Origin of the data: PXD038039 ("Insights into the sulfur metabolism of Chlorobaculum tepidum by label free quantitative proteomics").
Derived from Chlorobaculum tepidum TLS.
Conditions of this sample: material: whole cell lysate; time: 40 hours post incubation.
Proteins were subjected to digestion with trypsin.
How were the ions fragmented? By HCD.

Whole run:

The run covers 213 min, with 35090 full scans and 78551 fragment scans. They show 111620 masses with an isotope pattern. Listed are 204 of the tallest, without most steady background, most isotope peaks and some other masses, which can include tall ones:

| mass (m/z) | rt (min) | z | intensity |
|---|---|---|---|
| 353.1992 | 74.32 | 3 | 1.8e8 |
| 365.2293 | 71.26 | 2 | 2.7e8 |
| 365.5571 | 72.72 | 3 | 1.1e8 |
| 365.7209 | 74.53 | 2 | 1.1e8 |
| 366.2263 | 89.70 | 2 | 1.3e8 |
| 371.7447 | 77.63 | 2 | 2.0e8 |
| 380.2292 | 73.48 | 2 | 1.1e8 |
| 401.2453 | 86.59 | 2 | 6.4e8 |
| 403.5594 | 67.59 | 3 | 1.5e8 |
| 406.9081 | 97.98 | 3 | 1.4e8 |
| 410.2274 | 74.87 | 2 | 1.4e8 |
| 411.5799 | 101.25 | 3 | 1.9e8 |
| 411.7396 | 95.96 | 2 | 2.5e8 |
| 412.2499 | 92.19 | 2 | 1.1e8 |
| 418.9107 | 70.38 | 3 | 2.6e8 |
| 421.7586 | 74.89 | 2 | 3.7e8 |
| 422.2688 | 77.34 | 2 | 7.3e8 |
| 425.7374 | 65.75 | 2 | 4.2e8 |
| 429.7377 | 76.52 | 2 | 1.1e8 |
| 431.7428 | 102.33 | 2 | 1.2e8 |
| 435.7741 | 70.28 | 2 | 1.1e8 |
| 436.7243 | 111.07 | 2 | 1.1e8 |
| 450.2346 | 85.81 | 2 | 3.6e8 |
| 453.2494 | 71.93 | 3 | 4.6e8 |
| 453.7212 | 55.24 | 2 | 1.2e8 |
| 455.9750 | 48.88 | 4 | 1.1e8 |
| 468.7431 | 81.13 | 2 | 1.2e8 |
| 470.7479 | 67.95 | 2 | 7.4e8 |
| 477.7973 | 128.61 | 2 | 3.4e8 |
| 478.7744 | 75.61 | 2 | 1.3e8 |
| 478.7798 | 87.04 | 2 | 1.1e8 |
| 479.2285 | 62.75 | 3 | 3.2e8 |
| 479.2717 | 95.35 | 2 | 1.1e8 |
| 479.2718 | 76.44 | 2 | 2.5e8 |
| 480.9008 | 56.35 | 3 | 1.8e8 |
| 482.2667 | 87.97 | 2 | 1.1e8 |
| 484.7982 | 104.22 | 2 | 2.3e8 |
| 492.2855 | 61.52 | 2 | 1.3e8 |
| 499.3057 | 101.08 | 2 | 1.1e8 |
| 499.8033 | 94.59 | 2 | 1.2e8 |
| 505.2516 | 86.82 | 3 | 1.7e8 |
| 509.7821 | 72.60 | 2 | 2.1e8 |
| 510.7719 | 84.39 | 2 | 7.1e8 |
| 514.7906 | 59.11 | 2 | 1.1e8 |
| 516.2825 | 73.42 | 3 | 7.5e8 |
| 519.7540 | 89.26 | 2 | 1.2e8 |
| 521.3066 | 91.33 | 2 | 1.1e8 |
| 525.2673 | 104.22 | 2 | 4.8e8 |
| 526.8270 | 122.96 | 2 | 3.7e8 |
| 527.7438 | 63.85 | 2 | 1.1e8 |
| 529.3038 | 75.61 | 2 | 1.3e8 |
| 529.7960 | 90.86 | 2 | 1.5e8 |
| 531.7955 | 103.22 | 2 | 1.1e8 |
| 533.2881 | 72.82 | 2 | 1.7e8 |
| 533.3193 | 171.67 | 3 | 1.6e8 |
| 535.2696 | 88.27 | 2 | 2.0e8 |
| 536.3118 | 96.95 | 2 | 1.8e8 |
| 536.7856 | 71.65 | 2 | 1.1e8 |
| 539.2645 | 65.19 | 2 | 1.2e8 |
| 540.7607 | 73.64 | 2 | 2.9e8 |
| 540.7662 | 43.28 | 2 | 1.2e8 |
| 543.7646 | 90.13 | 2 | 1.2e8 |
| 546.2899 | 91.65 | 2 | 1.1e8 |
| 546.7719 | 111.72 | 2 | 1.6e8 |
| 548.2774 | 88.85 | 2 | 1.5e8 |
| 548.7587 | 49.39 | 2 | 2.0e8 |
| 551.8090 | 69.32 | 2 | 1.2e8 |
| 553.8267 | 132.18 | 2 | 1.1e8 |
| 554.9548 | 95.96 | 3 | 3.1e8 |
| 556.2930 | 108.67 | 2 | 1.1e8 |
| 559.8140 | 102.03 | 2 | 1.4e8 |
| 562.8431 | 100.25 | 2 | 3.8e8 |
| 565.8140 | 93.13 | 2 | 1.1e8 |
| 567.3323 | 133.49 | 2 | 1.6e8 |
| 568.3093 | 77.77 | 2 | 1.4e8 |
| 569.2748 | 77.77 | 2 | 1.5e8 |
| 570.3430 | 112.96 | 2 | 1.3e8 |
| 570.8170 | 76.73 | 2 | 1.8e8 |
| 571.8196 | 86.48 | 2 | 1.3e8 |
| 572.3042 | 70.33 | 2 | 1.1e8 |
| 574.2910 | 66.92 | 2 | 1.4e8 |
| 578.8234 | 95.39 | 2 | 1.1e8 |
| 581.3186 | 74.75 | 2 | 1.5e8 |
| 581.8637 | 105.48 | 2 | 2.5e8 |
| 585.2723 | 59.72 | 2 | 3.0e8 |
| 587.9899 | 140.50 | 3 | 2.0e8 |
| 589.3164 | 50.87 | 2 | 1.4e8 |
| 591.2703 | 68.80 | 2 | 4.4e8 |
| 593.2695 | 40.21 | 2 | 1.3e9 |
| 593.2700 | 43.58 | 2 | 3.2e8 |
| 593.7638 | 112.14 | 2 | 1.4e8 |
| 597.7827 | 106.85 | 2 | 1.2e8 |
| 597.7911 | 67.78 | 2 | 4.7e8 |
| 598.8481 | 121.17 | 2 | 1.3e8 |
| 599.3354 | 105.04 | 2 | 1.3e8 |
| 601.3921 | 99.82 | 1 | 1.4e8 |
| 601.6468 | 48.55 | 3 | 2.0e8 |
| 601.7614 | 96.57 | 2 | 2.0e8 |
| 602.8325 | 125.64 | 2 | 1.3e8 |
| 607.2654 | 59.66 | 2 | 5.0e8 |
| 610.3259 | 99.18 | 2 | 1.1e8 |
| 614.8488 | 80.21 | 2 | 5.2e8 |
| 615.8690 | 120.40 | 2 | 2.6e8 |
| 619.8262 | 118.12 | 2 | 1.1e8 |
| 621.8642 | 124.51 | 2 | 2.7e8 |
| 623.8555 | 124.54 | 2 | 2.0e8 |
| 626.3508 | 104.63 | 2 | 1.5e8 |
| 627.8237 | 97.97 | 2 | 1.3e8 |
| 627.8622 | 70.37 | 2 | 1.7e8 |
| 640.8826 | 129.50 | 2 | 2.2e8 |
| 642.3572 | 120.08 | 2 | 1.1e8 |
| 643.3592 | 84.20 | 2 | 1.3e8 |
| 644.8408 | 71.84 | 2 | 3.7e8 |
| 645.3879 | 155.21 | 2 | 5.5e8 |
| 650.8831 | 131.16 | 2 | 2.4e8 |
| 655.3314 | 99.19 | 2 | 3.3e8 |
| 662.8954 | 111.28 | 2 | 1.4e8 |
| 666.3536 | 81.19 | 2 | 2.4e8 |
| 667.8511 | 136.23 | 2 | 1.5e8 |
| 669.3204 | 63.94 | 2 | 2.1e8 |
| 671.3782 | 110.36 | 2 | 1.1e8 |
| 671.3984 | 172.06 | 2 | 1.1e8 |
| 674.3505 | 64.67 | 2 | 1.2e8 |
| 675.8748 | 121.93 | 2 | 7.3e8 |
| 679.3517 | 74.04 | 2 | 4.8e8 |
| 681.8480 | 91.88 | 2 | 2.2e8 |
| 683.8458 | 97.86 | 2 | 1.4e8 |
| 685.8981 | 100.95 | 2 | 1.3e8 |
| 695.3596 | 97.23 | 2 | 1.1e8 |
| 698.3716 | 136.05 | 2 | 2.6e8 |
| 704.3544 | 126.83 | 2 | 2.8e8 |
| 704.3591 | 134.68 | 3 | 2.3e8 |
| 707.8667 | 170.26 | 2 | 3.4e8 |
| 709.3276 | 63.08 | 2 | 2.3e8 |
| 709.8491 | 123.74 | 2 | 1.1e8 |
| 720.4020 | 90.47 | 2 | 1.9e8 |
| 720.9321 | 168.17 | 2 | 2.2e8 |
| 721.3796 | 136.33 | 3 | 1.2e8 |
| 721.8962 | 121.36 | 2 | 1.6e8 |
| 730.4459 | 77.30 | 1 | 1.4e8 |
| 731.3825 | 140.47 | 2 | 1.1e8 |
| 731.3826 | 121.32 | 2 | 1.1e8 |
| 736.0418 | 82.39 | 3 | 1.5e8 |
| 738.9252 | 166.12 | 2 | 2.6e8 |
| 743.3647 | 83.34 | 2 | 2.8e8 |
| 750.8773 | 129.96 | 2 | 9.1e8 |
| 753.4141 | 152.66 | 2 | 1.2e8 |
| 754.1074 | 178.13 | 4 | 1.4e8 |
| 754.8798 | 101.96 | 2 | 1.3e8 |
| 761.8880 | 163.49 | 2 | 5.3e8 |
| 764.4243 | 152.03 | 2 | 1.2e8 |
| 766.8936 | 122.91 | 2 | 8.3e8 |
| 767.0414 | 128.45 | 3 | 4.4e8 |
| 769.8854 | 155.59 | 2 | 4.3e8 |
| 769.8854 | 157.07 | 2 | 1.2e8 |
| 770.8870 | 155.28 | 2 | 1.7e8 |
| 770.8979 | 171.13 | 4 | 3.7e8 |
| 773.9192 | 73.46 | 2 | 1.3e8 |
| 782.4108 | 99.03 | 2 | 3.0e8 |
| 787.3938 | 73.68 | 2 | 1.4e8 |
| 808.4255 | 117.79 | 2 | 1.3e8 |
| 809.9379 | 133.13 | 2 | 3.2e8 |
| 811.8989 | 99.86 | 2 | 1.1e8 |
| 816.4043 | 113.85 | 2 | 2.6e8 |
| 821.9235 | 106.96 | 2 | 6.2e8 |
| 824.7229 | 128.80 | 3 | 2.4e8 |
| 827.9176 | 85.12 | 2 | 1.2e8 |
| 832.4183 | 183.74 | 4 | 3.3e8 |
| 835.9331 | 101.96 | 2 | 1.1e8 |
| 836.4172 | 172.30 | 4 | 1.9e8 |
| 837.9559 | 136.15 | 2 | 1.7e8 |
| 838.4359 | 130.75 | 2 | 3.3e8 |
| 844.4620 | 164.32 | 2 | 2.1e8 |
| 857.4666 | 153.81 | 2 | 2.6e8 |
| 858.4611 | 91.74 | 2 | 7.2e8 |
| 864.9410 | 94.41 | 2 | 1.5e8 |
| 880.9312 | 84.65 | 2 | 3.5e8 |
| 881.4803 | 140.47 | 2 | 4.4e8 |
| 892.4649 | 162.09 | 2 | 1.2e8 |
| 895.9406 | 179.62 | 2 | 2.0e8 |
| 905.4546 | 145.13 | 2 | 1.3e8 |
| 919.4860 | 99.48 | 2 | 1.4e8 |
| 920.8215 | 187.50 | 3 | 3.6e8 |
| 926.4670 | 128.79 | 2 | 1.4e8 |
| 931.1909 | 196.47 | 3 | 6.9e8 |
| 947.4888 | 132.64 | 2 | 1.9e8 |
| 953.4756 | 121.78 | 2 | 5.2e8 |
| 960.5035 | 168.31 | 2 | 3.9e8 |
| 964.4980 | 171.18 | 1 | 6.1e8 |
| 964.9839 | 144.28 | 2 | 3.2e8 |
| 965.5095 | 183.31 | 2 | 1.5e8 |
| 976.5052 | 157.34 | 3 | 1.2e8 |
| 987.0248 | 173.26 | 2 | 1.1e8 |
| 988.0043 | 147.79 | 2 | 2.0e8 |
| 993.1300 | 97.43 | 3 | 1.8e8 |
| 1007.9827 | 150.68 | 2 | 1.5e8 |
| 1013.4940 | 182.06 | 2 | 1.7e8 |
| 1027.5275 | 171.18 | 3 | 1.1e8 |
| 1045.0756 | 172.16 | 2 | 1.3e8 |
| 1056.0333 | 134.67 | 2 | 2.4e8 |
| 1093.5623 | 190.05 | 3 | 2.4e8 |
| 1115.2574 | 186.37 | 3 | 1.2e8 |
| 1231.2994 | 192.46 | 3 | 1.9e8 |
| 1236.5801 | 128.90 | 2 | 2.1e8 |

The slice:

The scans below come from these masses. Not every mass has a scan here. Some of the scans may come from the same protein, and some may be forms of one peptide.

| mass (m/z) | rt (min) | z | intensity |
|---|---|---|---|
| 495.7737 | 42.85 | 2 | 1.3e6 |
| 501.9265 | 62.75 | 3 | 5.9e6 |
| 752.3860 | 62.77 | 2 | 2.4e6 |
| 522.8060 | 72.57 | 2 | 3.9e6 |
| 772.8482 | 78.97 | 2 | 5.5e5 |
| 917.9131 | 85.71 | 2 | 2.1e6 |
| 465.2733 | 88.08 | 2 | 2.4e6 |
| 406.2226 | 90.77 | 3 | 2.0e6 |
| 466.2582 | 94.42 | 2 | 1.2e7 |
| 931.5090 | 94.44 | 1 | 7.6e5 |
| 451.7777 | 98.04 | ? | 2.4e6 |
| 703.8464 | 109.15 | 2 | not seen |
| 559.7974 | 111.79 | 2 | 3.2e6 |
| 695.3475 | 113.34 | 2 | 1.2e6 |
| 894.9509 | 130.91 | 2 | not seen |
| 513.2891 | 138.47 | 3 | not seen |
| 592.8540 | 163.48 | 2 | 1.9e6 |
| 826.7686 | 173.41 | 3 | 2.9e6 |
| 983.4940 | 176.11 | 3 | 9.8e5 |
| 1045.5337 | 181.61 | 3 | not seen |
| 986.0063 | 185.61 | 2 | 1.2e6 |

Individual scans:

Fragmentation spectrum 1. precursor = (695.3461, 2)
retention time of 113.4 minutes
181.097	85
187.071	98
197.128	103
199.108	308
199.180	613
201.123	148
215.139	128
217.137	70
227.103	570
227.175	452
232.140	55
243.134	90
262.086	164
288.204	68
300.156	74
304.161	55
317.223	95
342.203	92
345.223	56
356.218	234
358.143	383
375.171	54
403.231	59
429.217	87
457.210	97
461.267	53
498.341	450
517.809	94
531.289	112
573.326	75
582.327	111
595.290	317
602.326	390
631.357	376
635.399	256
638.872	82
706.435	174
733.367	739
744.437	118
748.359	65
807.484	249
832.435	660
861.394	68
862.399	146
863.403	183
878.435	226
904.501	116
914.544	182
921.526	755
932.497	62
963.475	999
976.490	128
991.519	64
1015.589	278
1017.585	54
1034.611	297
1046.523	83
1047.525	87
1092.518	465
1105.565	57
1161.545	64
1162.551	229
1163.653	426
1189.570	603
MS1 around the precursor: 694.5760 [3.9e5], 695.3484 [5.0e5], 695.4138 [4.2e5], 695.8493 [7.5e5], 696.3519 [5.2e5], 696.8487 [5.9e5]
Interpretation: VTPEMVMAQVER
Assignment confidence: almost certain
Annotation:
201.123  b2
304.161  y2
358.143  int. PEM
403.231  y3
457.210  int. PEMV
531.289  y4
595.290  y10 2+
602.326  y5
733.367  y6
832.435  y7
963.475  y8
1092.518  y9
1189.570  y10
Looks chimeric with: DAVNISFSPDAVR, charge 2, m/z 695.85; its peaks: b2 187.071, y3 345.223, y8 878.435, y9 991.519, y10 1105.565

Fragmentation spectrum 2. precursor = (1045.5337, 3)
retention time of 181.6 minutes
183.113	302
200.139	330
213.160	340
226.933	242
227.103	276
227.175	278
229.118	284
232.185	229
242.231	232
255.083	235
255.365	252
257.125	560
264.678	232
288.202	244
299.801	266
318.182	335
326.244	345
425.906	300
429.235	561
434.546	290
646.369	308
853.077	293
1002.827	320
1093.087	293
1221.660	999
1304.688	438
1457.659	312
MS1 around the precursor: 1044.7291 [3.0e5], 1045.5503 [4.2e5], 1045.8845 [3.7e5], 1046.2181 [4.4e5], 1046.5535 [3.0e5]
Interpretation: none found

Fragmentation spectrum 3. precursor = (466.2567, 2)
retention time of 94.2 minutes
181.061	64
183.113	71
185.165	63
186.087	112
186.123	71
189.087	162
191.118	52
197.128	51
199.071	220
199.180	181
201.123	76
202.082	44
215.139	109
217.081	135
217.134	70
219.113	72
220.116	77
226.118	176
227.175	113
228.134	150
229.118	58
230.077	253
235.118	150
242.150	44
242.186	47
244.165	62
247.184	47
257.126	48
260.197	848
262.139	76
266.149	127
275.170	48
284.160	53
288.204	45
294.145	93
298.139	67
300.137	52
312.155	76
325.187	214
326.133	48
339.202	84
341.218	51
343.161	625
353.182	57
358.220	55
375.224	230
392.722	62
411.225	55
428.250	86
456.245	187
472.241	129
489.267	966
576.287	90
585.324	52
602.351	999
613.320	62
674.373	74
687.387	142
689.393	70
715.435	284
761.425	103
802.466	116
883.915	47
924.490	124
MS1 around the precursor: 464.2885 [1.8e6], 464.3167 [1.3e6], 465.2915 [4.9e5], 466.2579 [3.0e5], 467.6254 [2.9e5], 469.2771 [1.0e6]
Interpretation: ESLLNDIK
Assignment confidence: almost certain
Annotation:
183.113  int. SL-H2O
189.087  a2
199.071  b2-H2O
199.180  int. LL-CO
201.123  int. SL
202.082  int. ND-CO
217.081  b2
227.175  int. LL
228.134  int. LN
229.118  int. DI
230.077  int. ND
242.186  y2-H2O
260.197  y2
312.155  b3-H2O
341.218  int. LLN
343.161  int. LND
358.220  y6 2+
375.224  y3
428.250  int. SLLN
456.245  int. LLND
472.241  y4-NH3
489.267  y4
585.324  y5-NH3
602.351  y5
715.435  y6
802.466  y7

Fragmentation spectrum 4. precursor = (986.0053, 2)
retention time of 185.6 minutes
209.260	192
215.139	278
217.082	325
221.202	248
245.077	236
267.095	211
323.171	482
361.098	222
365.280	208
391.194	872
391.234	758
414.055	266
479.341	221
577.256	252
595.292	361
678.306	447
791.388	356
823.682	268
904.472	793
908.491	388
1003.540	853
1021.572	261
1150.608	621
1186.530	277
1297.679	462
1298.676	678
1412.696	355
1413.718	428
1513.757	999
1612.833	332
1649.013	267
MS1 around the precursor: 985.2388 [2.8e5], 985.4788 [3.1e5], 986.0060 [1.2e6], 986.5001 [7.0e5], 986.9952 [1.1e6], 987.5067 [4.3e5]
Interpretation: GLTSVTDFFVIITADSER
Assignment confidence: almost certain
Annotation:
215.139  int. LT
391.194  y3
577.256  y5
678.306  y6
791.388  y7
904.472  y8
1003.540  y9
1150.608  y10
1297.679  y11
1298.676  y11 iso1
1412.696  y12
1513.757  y13
1612.833  y14
Looks chimeric with: TDEEAYELLSLLGM(ox)PFK, charge 2, m/z 986.49; its peaks: b2 217.082, y3 391.234, y5 595.292, y8 908.491, y9 1021.572

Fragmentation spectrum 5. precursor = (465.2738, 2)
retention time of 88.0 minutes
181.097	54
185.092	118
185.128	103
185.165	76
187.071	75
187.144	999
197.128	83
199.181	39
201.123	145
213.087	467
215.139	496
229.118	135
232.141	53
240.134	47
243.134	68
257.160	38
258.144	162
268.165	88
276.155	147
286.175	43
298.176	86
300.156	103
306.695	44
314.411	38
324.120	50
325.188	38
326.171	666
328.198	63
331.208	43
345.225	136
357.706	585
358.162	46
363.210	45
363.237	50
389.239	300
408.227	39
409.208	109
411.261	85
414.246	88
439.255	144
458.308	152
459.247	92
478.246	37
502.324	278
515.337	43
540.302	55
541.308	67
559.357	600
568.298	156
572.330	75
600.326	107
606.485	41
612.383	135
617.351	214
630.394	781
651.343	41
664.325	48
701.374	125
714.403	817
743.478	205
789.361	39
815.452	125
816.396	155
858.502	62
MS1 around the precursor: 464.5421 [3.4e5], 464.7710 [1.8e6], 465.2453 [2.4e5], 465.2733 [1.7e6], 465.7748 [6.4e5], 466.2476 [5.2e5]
Interpretation: ADIATLAVR
Assignment confidence: almost certain
Annotation:
187.071  b2
257.160  y2-NH3
268.165  int. IAT-H2O
286.175  int. IAT
300.156  b3
306.695  y6-H2O 2+
328.198  y3-NH3
345.225  y3
363.237  y7-H2O 2+
458.308  y4
559.357  y5
612.383  y6-H2O
630.394  y6
743.478  y7
858.502  y8
Looks chimeric with: ITPDILEK, charge 2, m/z 464.77; its peaks: b2 215.139, y2 276.155, y3 389.239, y4 502.324, b5 540.302, y5 617.351, y6 714.403, y7 815.452

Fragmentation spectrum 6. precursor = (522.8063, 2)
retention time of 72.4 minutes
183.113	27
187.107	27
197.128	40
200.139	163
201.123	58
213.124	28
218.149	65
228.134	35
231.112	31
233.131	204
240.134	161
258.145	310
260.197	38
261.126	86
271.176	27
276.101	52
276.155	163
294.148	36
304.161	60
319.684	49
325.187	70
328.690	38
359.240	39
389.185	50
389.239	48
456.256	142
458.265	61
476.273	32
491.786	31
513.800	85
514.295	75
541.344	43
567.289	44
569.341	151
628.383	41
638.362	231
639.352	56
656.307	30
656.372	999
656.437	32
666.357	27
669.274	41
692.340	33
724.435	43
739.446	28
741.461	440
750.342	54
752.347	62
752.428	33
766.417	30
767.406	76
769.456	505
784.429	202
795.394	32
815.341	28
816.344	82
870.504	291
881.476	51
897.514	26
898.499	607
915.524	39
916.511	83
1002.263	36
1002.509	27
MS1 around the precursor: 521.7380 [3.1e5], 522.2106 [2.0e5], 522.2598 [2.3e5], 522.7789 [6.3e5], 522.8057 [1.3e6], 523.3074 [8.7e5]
Interpretation: RVAELSLEK
Assignment confidence: almost certain
Annotation:
183.113  int. LS-H2O
201.123  int. LS
258.145  y2-H2O
276.155  y2
319.684  b6-H2O 2+
328.690  b6 2+
389.239  y3
456.256  b4
458.265  y4-H2O
476.273  y4
513.800  precursor-H2O 2+
514.295  precursor-NH3 2+
541.344  a5
569.341  b5
638.362  b6-H2O
639.352  b6-NH3
656.372  b6
741.461  a7
752.428  b7-NH3
769.456  b7
870.504  a8
881.476  b8-NH3
898.499  b8

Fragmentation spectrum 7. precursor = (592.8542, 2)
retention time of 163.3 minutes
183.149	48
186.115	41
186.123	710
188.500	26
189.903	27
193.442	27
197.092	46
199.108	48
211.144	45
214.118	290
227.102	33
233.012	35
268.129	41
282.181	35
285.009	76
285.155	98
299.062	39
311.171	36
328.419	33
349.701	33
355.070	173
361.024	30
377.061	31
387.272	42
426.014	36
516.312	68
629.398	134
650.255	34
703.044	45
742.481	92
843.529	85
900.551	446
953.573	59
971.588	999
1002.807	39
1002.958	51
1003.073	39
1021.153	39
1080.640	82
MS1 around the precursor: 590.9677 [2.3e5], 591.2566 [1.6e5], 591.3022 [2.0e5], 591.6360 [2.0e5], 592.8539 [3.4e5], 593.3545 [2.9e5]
Interpretation: NVAGTLLEVLR
Assignment confidence: almost certain
Annotation:
186.123  a2
197.092  b2-NH3
214.118  b2
268.129  b3-NH3
285.155  b3
387.272  y3
516.312  y4
629.398  y5
742.481  y6
843.529  y7
900.551  y8
953.573  y9-H2O
971.588  y9

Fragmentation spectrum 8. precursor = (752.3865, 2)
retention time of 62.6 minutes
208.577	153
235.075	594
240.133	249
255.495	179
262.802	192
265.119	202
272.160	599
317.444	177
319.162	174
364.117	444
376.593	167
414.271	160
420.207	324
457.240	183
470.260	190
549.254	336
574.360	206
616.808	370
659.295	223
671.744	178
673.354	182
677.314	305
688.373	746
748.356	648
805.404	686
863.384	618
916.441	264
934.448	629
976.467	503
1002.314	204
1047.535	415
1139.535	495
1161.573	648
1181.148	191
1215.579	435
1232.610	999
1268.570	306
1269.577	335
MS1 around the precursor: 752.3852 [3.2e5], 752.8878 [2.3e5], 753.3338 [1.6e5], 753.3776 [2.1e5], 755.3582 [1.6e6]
Interpretation: SAIANIEKQETGDK
Assignment confidence: almost certain
Annotation:
272.160  b3
319.162  y3
420.207  y4
457.240  b5
549.254  y5
616.808  y11 2+
659.295  y6-H2O
673.354  y12 2+
677.314  y6
805.404  y7
916.441  y8-H2O
934.448  y8
1047.535  y9
1161.573  y10
1215.579  y11-NH3
1232.610  y11
Looks chimeric with: SM(ox)EYIDQTTNER, charge 2, m/z 751.83; its peaks: b2 235.075, b3 364.117, y6 748.356, y7 863.384, y8 976.467, y9 1139.535, y10 1268.570

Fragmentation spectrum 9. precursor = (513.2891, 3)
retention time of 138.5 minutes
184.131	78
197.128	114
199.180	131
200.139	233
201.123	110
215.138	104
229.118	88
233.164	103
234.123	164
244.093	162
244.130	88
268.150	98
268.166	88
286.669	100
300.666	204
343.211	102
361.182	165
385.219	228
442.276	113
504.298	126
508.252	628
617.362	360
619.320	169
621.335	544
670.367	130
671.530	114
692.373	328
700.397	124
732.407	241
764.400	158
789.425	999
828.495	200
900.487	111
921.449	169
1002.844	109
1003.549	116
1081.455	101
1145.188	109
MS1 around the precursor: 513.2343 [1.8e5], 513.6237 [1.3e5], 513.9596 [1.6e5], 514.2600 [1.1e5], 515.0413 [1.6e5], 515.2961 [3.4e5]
Interpretation: QVGIHTLPAIFGER
Assignment confidence: highly likely
Annotation:
197.128  int. TL-H2O
200.139  a2
215.138  int. TL
268.150  b5 2+
361.182  y3
508.252  y4
619.320  b6-NH3
621.335  y5
692.373  y6
732.407  b7-NH3
789.425  y7
900.487  b9-NH3
1003.549  y9

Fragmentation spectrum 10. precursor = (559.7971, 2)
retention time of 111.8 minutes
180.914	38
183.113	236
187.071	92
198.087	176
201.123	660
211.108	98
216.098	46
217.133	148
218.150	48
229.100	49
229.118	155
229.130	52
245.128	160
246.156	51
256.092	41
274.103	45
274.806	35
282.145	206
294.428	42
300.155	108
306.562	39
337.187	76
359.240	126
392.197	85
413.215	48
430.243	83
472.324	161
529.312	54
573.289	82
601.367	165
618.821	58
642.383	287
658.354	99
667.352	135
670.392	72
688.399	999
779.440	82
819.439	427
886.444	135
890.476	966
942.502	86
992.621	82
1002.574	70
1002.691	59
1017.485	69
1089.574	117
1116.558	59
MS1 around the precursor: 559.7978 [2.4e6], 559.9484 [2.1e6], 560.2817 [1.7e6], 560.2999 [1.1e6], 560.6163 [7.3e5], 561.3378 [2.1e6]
Interpretation: EVAMSELLAR
Assignment confidence: almost certain
Annotation:
201.123  a2
211.108  b2-H2O
229.118  b2
229.130  y2-NH3
246.156  y2
282.145  b3-H2O
300.155  b3
359.240  y3
472.324  y4
601.367  y5
670.392  y6-H2O
688.399  y6
819.439  y7
890.476  y8
Looks chimeric with: ASGEPFFYHPVEVAK, charge 3, m/z 559.95; its peaks: b3 216.098, y2 218.150, y6 642.383, y7 779.440, y8 942.502, y9 1089.574

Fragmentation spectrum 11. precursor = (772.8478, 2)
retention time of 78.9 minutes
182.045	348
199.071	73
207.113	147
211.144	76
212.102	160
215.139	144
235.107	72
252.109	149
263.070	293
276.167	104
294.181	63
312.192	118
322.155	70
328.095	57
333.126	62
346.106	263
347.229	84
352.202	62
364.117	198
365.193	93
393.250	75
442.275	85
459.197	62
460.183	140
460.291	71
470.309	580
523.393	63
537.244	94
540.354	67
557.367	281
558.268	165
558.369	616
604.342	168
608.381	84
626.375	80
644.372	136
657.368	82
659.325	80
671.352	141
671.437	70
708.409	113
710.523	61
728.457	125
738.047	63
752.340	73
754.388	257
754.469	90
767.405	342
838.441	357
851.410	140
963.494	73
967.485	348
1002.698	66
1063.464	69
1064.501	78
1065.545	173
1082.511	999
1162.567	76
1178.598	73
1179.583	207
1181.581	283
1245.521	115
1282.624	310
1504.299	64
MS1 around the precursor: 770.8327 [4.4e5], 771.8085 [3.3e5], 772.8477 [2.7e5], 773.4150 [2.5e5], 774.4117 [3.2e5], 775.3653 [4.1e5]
Interpretation: DM(ox)TVDEAYTQVTR
Assignment confidence: almost certain
Annotation:
199.071  b2-CH4SO
263.070  b2
276.167  y2
346.106  b3-H2O
364.117  b3
604.342  y5
767.405  y6
838.441  y7
967.485  y8
1064.501  y9-H2O
1082.511  y9
1181.581  y10
1282.624  y11

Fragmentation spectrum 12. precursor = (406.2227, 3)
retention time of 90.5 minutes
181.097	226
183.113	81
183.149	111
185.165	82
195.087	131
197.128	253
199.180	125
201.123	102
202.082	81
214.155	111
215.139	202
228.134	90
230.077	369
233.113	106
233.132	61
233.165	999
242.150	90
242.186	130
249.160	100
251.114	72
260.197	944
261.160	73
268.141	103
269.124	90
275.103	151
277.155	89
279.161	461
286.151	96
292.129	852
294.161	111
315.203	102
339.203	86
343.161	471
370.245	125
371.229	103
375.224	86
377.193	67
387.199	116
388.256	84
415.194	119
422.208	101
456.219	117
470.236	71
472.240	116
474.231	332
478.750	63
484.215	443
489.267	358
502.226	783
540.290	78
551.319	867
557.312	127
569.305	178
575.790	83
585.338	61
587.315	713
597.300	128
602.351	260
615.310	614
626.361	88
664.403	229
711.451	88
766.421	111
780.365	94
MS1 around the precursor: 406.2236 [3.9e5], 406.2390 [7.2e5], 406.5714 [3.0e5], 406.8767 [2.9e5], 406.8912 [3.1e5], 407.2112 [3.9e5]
Against scan 3, this peptide measures about 285.15 Da heavier. Shared peaks include scan 3's y2, y3, y4 and y5. Moved by the same mass: scan 3's b2 to 502.226 (b4 here).
Interpretation: ERESLLNDIK
Assignment confidence: almost certain
Annotation:
242.186  y2-H2O
260.197  y2
268.141  b2-H2O
269.124  b2-NH3
286.151  b2
343.161  int. LND
375.224  y3
387.199  a3
415.194  b3
472.240  y4-NH3
474.231  a4
484.215  b4-H2O
489.267  y4
502.226  b4
587.315  a5
597.300  b5-H2O
602.351  y5
615.310  b5

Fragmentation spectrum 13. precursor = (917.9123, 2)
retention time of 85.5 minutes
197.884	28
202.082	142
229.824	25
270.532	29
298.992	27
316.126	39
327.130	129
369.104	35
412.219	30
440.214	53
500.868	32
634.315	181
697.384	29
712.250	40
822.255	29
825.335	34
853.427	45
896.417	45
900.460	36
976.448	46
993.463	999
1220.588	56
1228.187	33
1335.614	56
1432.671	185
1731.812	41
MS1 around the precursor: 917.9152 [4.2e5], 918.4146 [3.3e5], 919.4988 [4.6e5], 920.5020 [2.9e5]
Interpretation: SNNSPDNIPFDTTQER
Assignment confidence: almost certain
Annotation:
202.082  b2
316.126  b3
327.130  int. PDN
440.214  int. PDNI
634.315  y5
712.250  b7-NH3
825.335  b8-NH3
896.417  y7
993.463  y8
1220.588  y10
1335.614  y11
1432.671  y12

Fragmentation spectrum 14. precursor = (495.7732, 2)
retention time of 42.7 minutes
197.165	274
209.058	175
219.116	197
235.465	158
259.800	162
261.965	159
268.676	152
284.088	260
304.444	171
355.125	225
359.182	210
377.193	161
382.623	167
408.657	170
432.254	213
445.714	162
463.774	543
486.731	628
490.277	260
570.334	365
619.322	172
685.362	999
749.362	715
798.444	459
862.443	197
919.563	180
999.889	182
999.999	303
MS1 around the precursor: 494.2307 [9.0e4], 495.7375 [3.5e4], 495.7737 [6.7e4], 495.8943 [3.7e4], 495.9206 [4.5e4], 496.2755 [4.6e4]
Interpretation: no reliable match

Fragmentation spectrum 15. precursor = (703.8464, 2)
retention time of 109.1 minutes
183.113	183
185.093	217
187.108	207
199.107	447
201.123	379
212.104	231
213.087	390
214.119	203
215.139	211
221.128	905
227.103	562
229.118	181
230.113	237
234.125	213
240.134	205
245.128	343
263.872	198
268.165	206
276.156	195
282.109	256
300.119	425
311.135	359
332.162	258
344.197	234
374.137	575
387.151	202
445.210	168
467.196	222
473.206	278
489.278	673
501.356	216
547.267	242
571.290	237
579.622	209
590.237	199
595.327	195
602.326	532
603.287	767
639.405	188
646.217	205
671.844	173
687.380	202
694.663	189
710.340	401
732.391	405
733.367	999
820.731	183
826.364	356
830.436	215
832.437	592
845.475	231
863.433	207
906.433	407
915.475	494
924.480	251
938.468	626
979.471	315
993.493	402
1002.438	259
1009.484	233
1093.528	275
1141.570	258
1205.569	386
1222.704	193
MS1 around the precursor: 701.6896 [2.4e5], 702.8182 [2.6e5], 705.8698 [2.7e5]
Interpretation: VTPEM(ox)VMAQVER with an M+1 precursor
Assignment confidence: highly likely
Annotation:
183.113  b2-H2O
201.123  b2
374.137  int. PEM(ox)
473.206  int. PEM(ox)V
571.290  y10-CH4SO 2+
602.326  y5
603.287  y10 2+
733.367  y6
832.437  y7
915.475  y8-CH4SO
979.471  y8
1141.570  y10-CH4SO
1205.569  y10

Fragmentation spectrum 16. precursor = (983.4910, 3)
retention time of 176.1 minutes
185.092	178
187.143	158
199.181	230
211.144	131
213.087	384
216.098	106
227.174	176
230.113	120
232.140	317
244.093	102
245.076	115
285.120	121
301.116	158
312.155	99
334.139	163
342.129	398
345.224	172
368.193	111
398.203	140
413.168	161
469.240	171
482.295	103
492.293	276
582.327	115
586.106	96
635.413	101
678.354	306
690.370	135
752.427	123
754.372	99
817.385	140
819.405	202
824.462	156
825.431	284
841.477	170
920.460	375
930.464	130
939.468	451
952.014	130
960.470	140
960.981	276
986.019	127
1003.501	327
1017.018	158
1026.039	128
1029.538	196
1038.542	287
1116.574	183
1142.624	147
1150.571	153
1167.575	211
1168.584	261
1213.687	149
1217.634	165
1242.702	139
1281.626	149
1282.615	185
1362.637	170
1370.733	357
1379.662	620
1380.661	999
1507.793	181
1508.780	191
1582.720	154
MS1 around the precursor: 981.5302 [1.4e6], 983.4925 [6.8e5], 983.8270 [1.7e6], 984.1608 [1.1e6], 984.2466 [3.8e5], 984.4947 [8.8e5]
Interpretation: LLQSGGTLAILGDQSDPDEVNFGEFLGR
Assignment confidence: highly likely
Annotation:
199.181  a2
216.098  int. GGT
227.174  b2
232.140  y2
301.116  int. GDQ
334.139  int. FGE
342.129  int. PDE
345.224  y3
492.293  y4
678.354  y6
752.427  b8-H2O
824.462  b9-NH3
825.431  y7
841.477  b9
939.468  y8
1038.542  y9
1150.571  y10-NH3
1167.575  y10
1168.584  y10 iso1
1282.615  y11
1362.637  y12-NH3
1379.662  y12
1380.661  y12 iso1

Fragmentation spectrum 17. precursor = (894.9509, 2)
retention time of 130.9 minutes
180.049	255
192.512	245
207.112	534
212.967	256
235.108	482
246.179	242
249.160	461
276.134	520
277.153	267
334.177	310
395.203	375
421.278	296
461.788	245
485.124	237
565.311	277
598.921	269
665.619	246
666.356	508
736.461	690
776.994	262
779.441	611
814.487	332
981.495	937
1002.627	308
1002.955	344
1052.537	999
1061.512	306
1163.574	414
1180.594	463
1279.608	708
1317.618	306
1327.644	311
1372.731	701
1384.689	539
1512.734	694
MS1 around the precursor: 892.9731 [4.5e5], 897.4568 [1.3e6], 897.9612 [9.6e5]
Interpretation: LYGAGFQASDITGIYGR
Assignment confidence: almost certain
Annotation:
249.160  a2
276.134  int. FQ
277.153  b2
334.177  b3
395.203  y3
565.311  y5
666.356  y6
779.441  y7
981.495  y9
1052.537  y10
1163.574  y11-NH3
1180.594  y11
1327.644  y12
1384.689  y13
1512.734  y15

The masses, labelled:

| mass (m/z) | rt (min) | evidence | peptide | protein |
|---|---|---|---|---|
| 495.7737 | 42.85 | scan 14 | no label | - |
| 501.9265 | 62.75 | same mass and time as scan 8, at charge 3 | SAIANIEKQETGDK | Sec translocon accessory complex subunit YajC (Q8KGA3) |
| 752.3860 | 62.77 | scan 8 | SAIANIEKQETGDK | Sec translocon accessory complex subunit YajC (Q8KGA3) |
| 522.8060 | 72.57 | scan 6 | RVAELSLEK | rsfS |
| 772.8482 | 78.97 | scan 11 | DM(ox)TVDEAYTQVTR | Phospholipase C/D domain-containing protein (Q8KEW1) |
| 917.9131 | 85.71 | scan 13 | SNNSPDNIPFDTTQER | chlG |
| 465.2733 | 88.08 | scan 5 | ADIATLAVR | Acyltransferase, HtrB/MsbB family (Q8KFV9) |
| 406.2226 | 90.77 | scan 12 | ERESLLNDIK | Sec translocon accessory complex subunit YajC (Q8KGA3) |
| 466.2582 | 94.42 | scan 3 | ESLLNDIK | Sec translocon accessory complex subunit YajC (Q8KGA3) |
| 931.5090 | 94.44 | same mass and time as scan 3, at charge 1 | ESLLNDIK | Sec translocon accessory complex subunit YajC (Q8KGA3) |
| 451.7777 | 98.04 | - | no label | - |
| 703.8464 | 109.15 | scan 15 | VTPEM(ox)VMAQVER with an M+1 precursor | Phospholipase C/D domain-containing protein (Q8KEW1) |
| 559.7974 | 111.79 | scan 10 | EVAMSELLAR | rsfS |
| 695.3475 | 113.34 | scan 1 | VTPEMVMAQVER | Phospholipase C/D domain-containing protein (Q8KEW1) |
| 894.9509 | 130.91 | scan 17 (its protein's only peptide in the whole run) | LYGAGFQASDITGIYGR | Polysaccharide biosynthesis protein (Q8KFP9) (rests on one peptide) |
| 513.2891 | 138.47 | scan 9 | QVGIHTLPAIFGER | chlG |
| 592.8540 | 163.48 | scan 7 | NVAGTLLEVLR | Acyltransferase, HtrB/MsbB family (Q8KFV9) |
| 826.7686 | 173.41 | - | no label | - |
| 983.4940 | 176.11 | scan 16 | LLQSGGTLAILGDQSDPDEVNFGEFLGR | Acyltransferase, HtrB/MsbB family (Q8KFV9) |
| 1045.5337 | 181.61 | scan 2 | no label | - |
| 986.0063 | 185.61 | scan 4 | GLTSVTDFFVIITADSER | rsfS |

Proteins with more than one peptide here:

- Scans 1, 11 and 15: 2 peptides of Phospholipase C/D domain-containing protein (CT0571, Q8KEW1). These scans cover residues 94-105 and 225-237 of its 265 residues.
- Scans 3, 8 and 12: 3 peptides of Sec translocon accessory complex subunit YajC (CT0065, Q8KGA3). These scans cover residues 50-59 and 99-112 of its 117 residues.
- Scans 4, 6 and 10: 3 peptides of Ribosomal silencing factor RsfS (rsfS, Q8KG28). These scans cover residues 35-53 and 65-82 of its 163 residues.
- Scans 5, 7 and 16: 3 peptides of Acyltransferase, HtrB/MsbB family (CT0211, Q8KFV9). These scans cover residues 91-101, 198-225 and 274-282 of its 310 residues.
- Scans 9 and 13: 2 peptides of Bacteriochlorophyll synthase, 34 kDa subunit (chlG, Q8KCY7). These scans cover residues 38-53 and 272-285 of its 367 residues.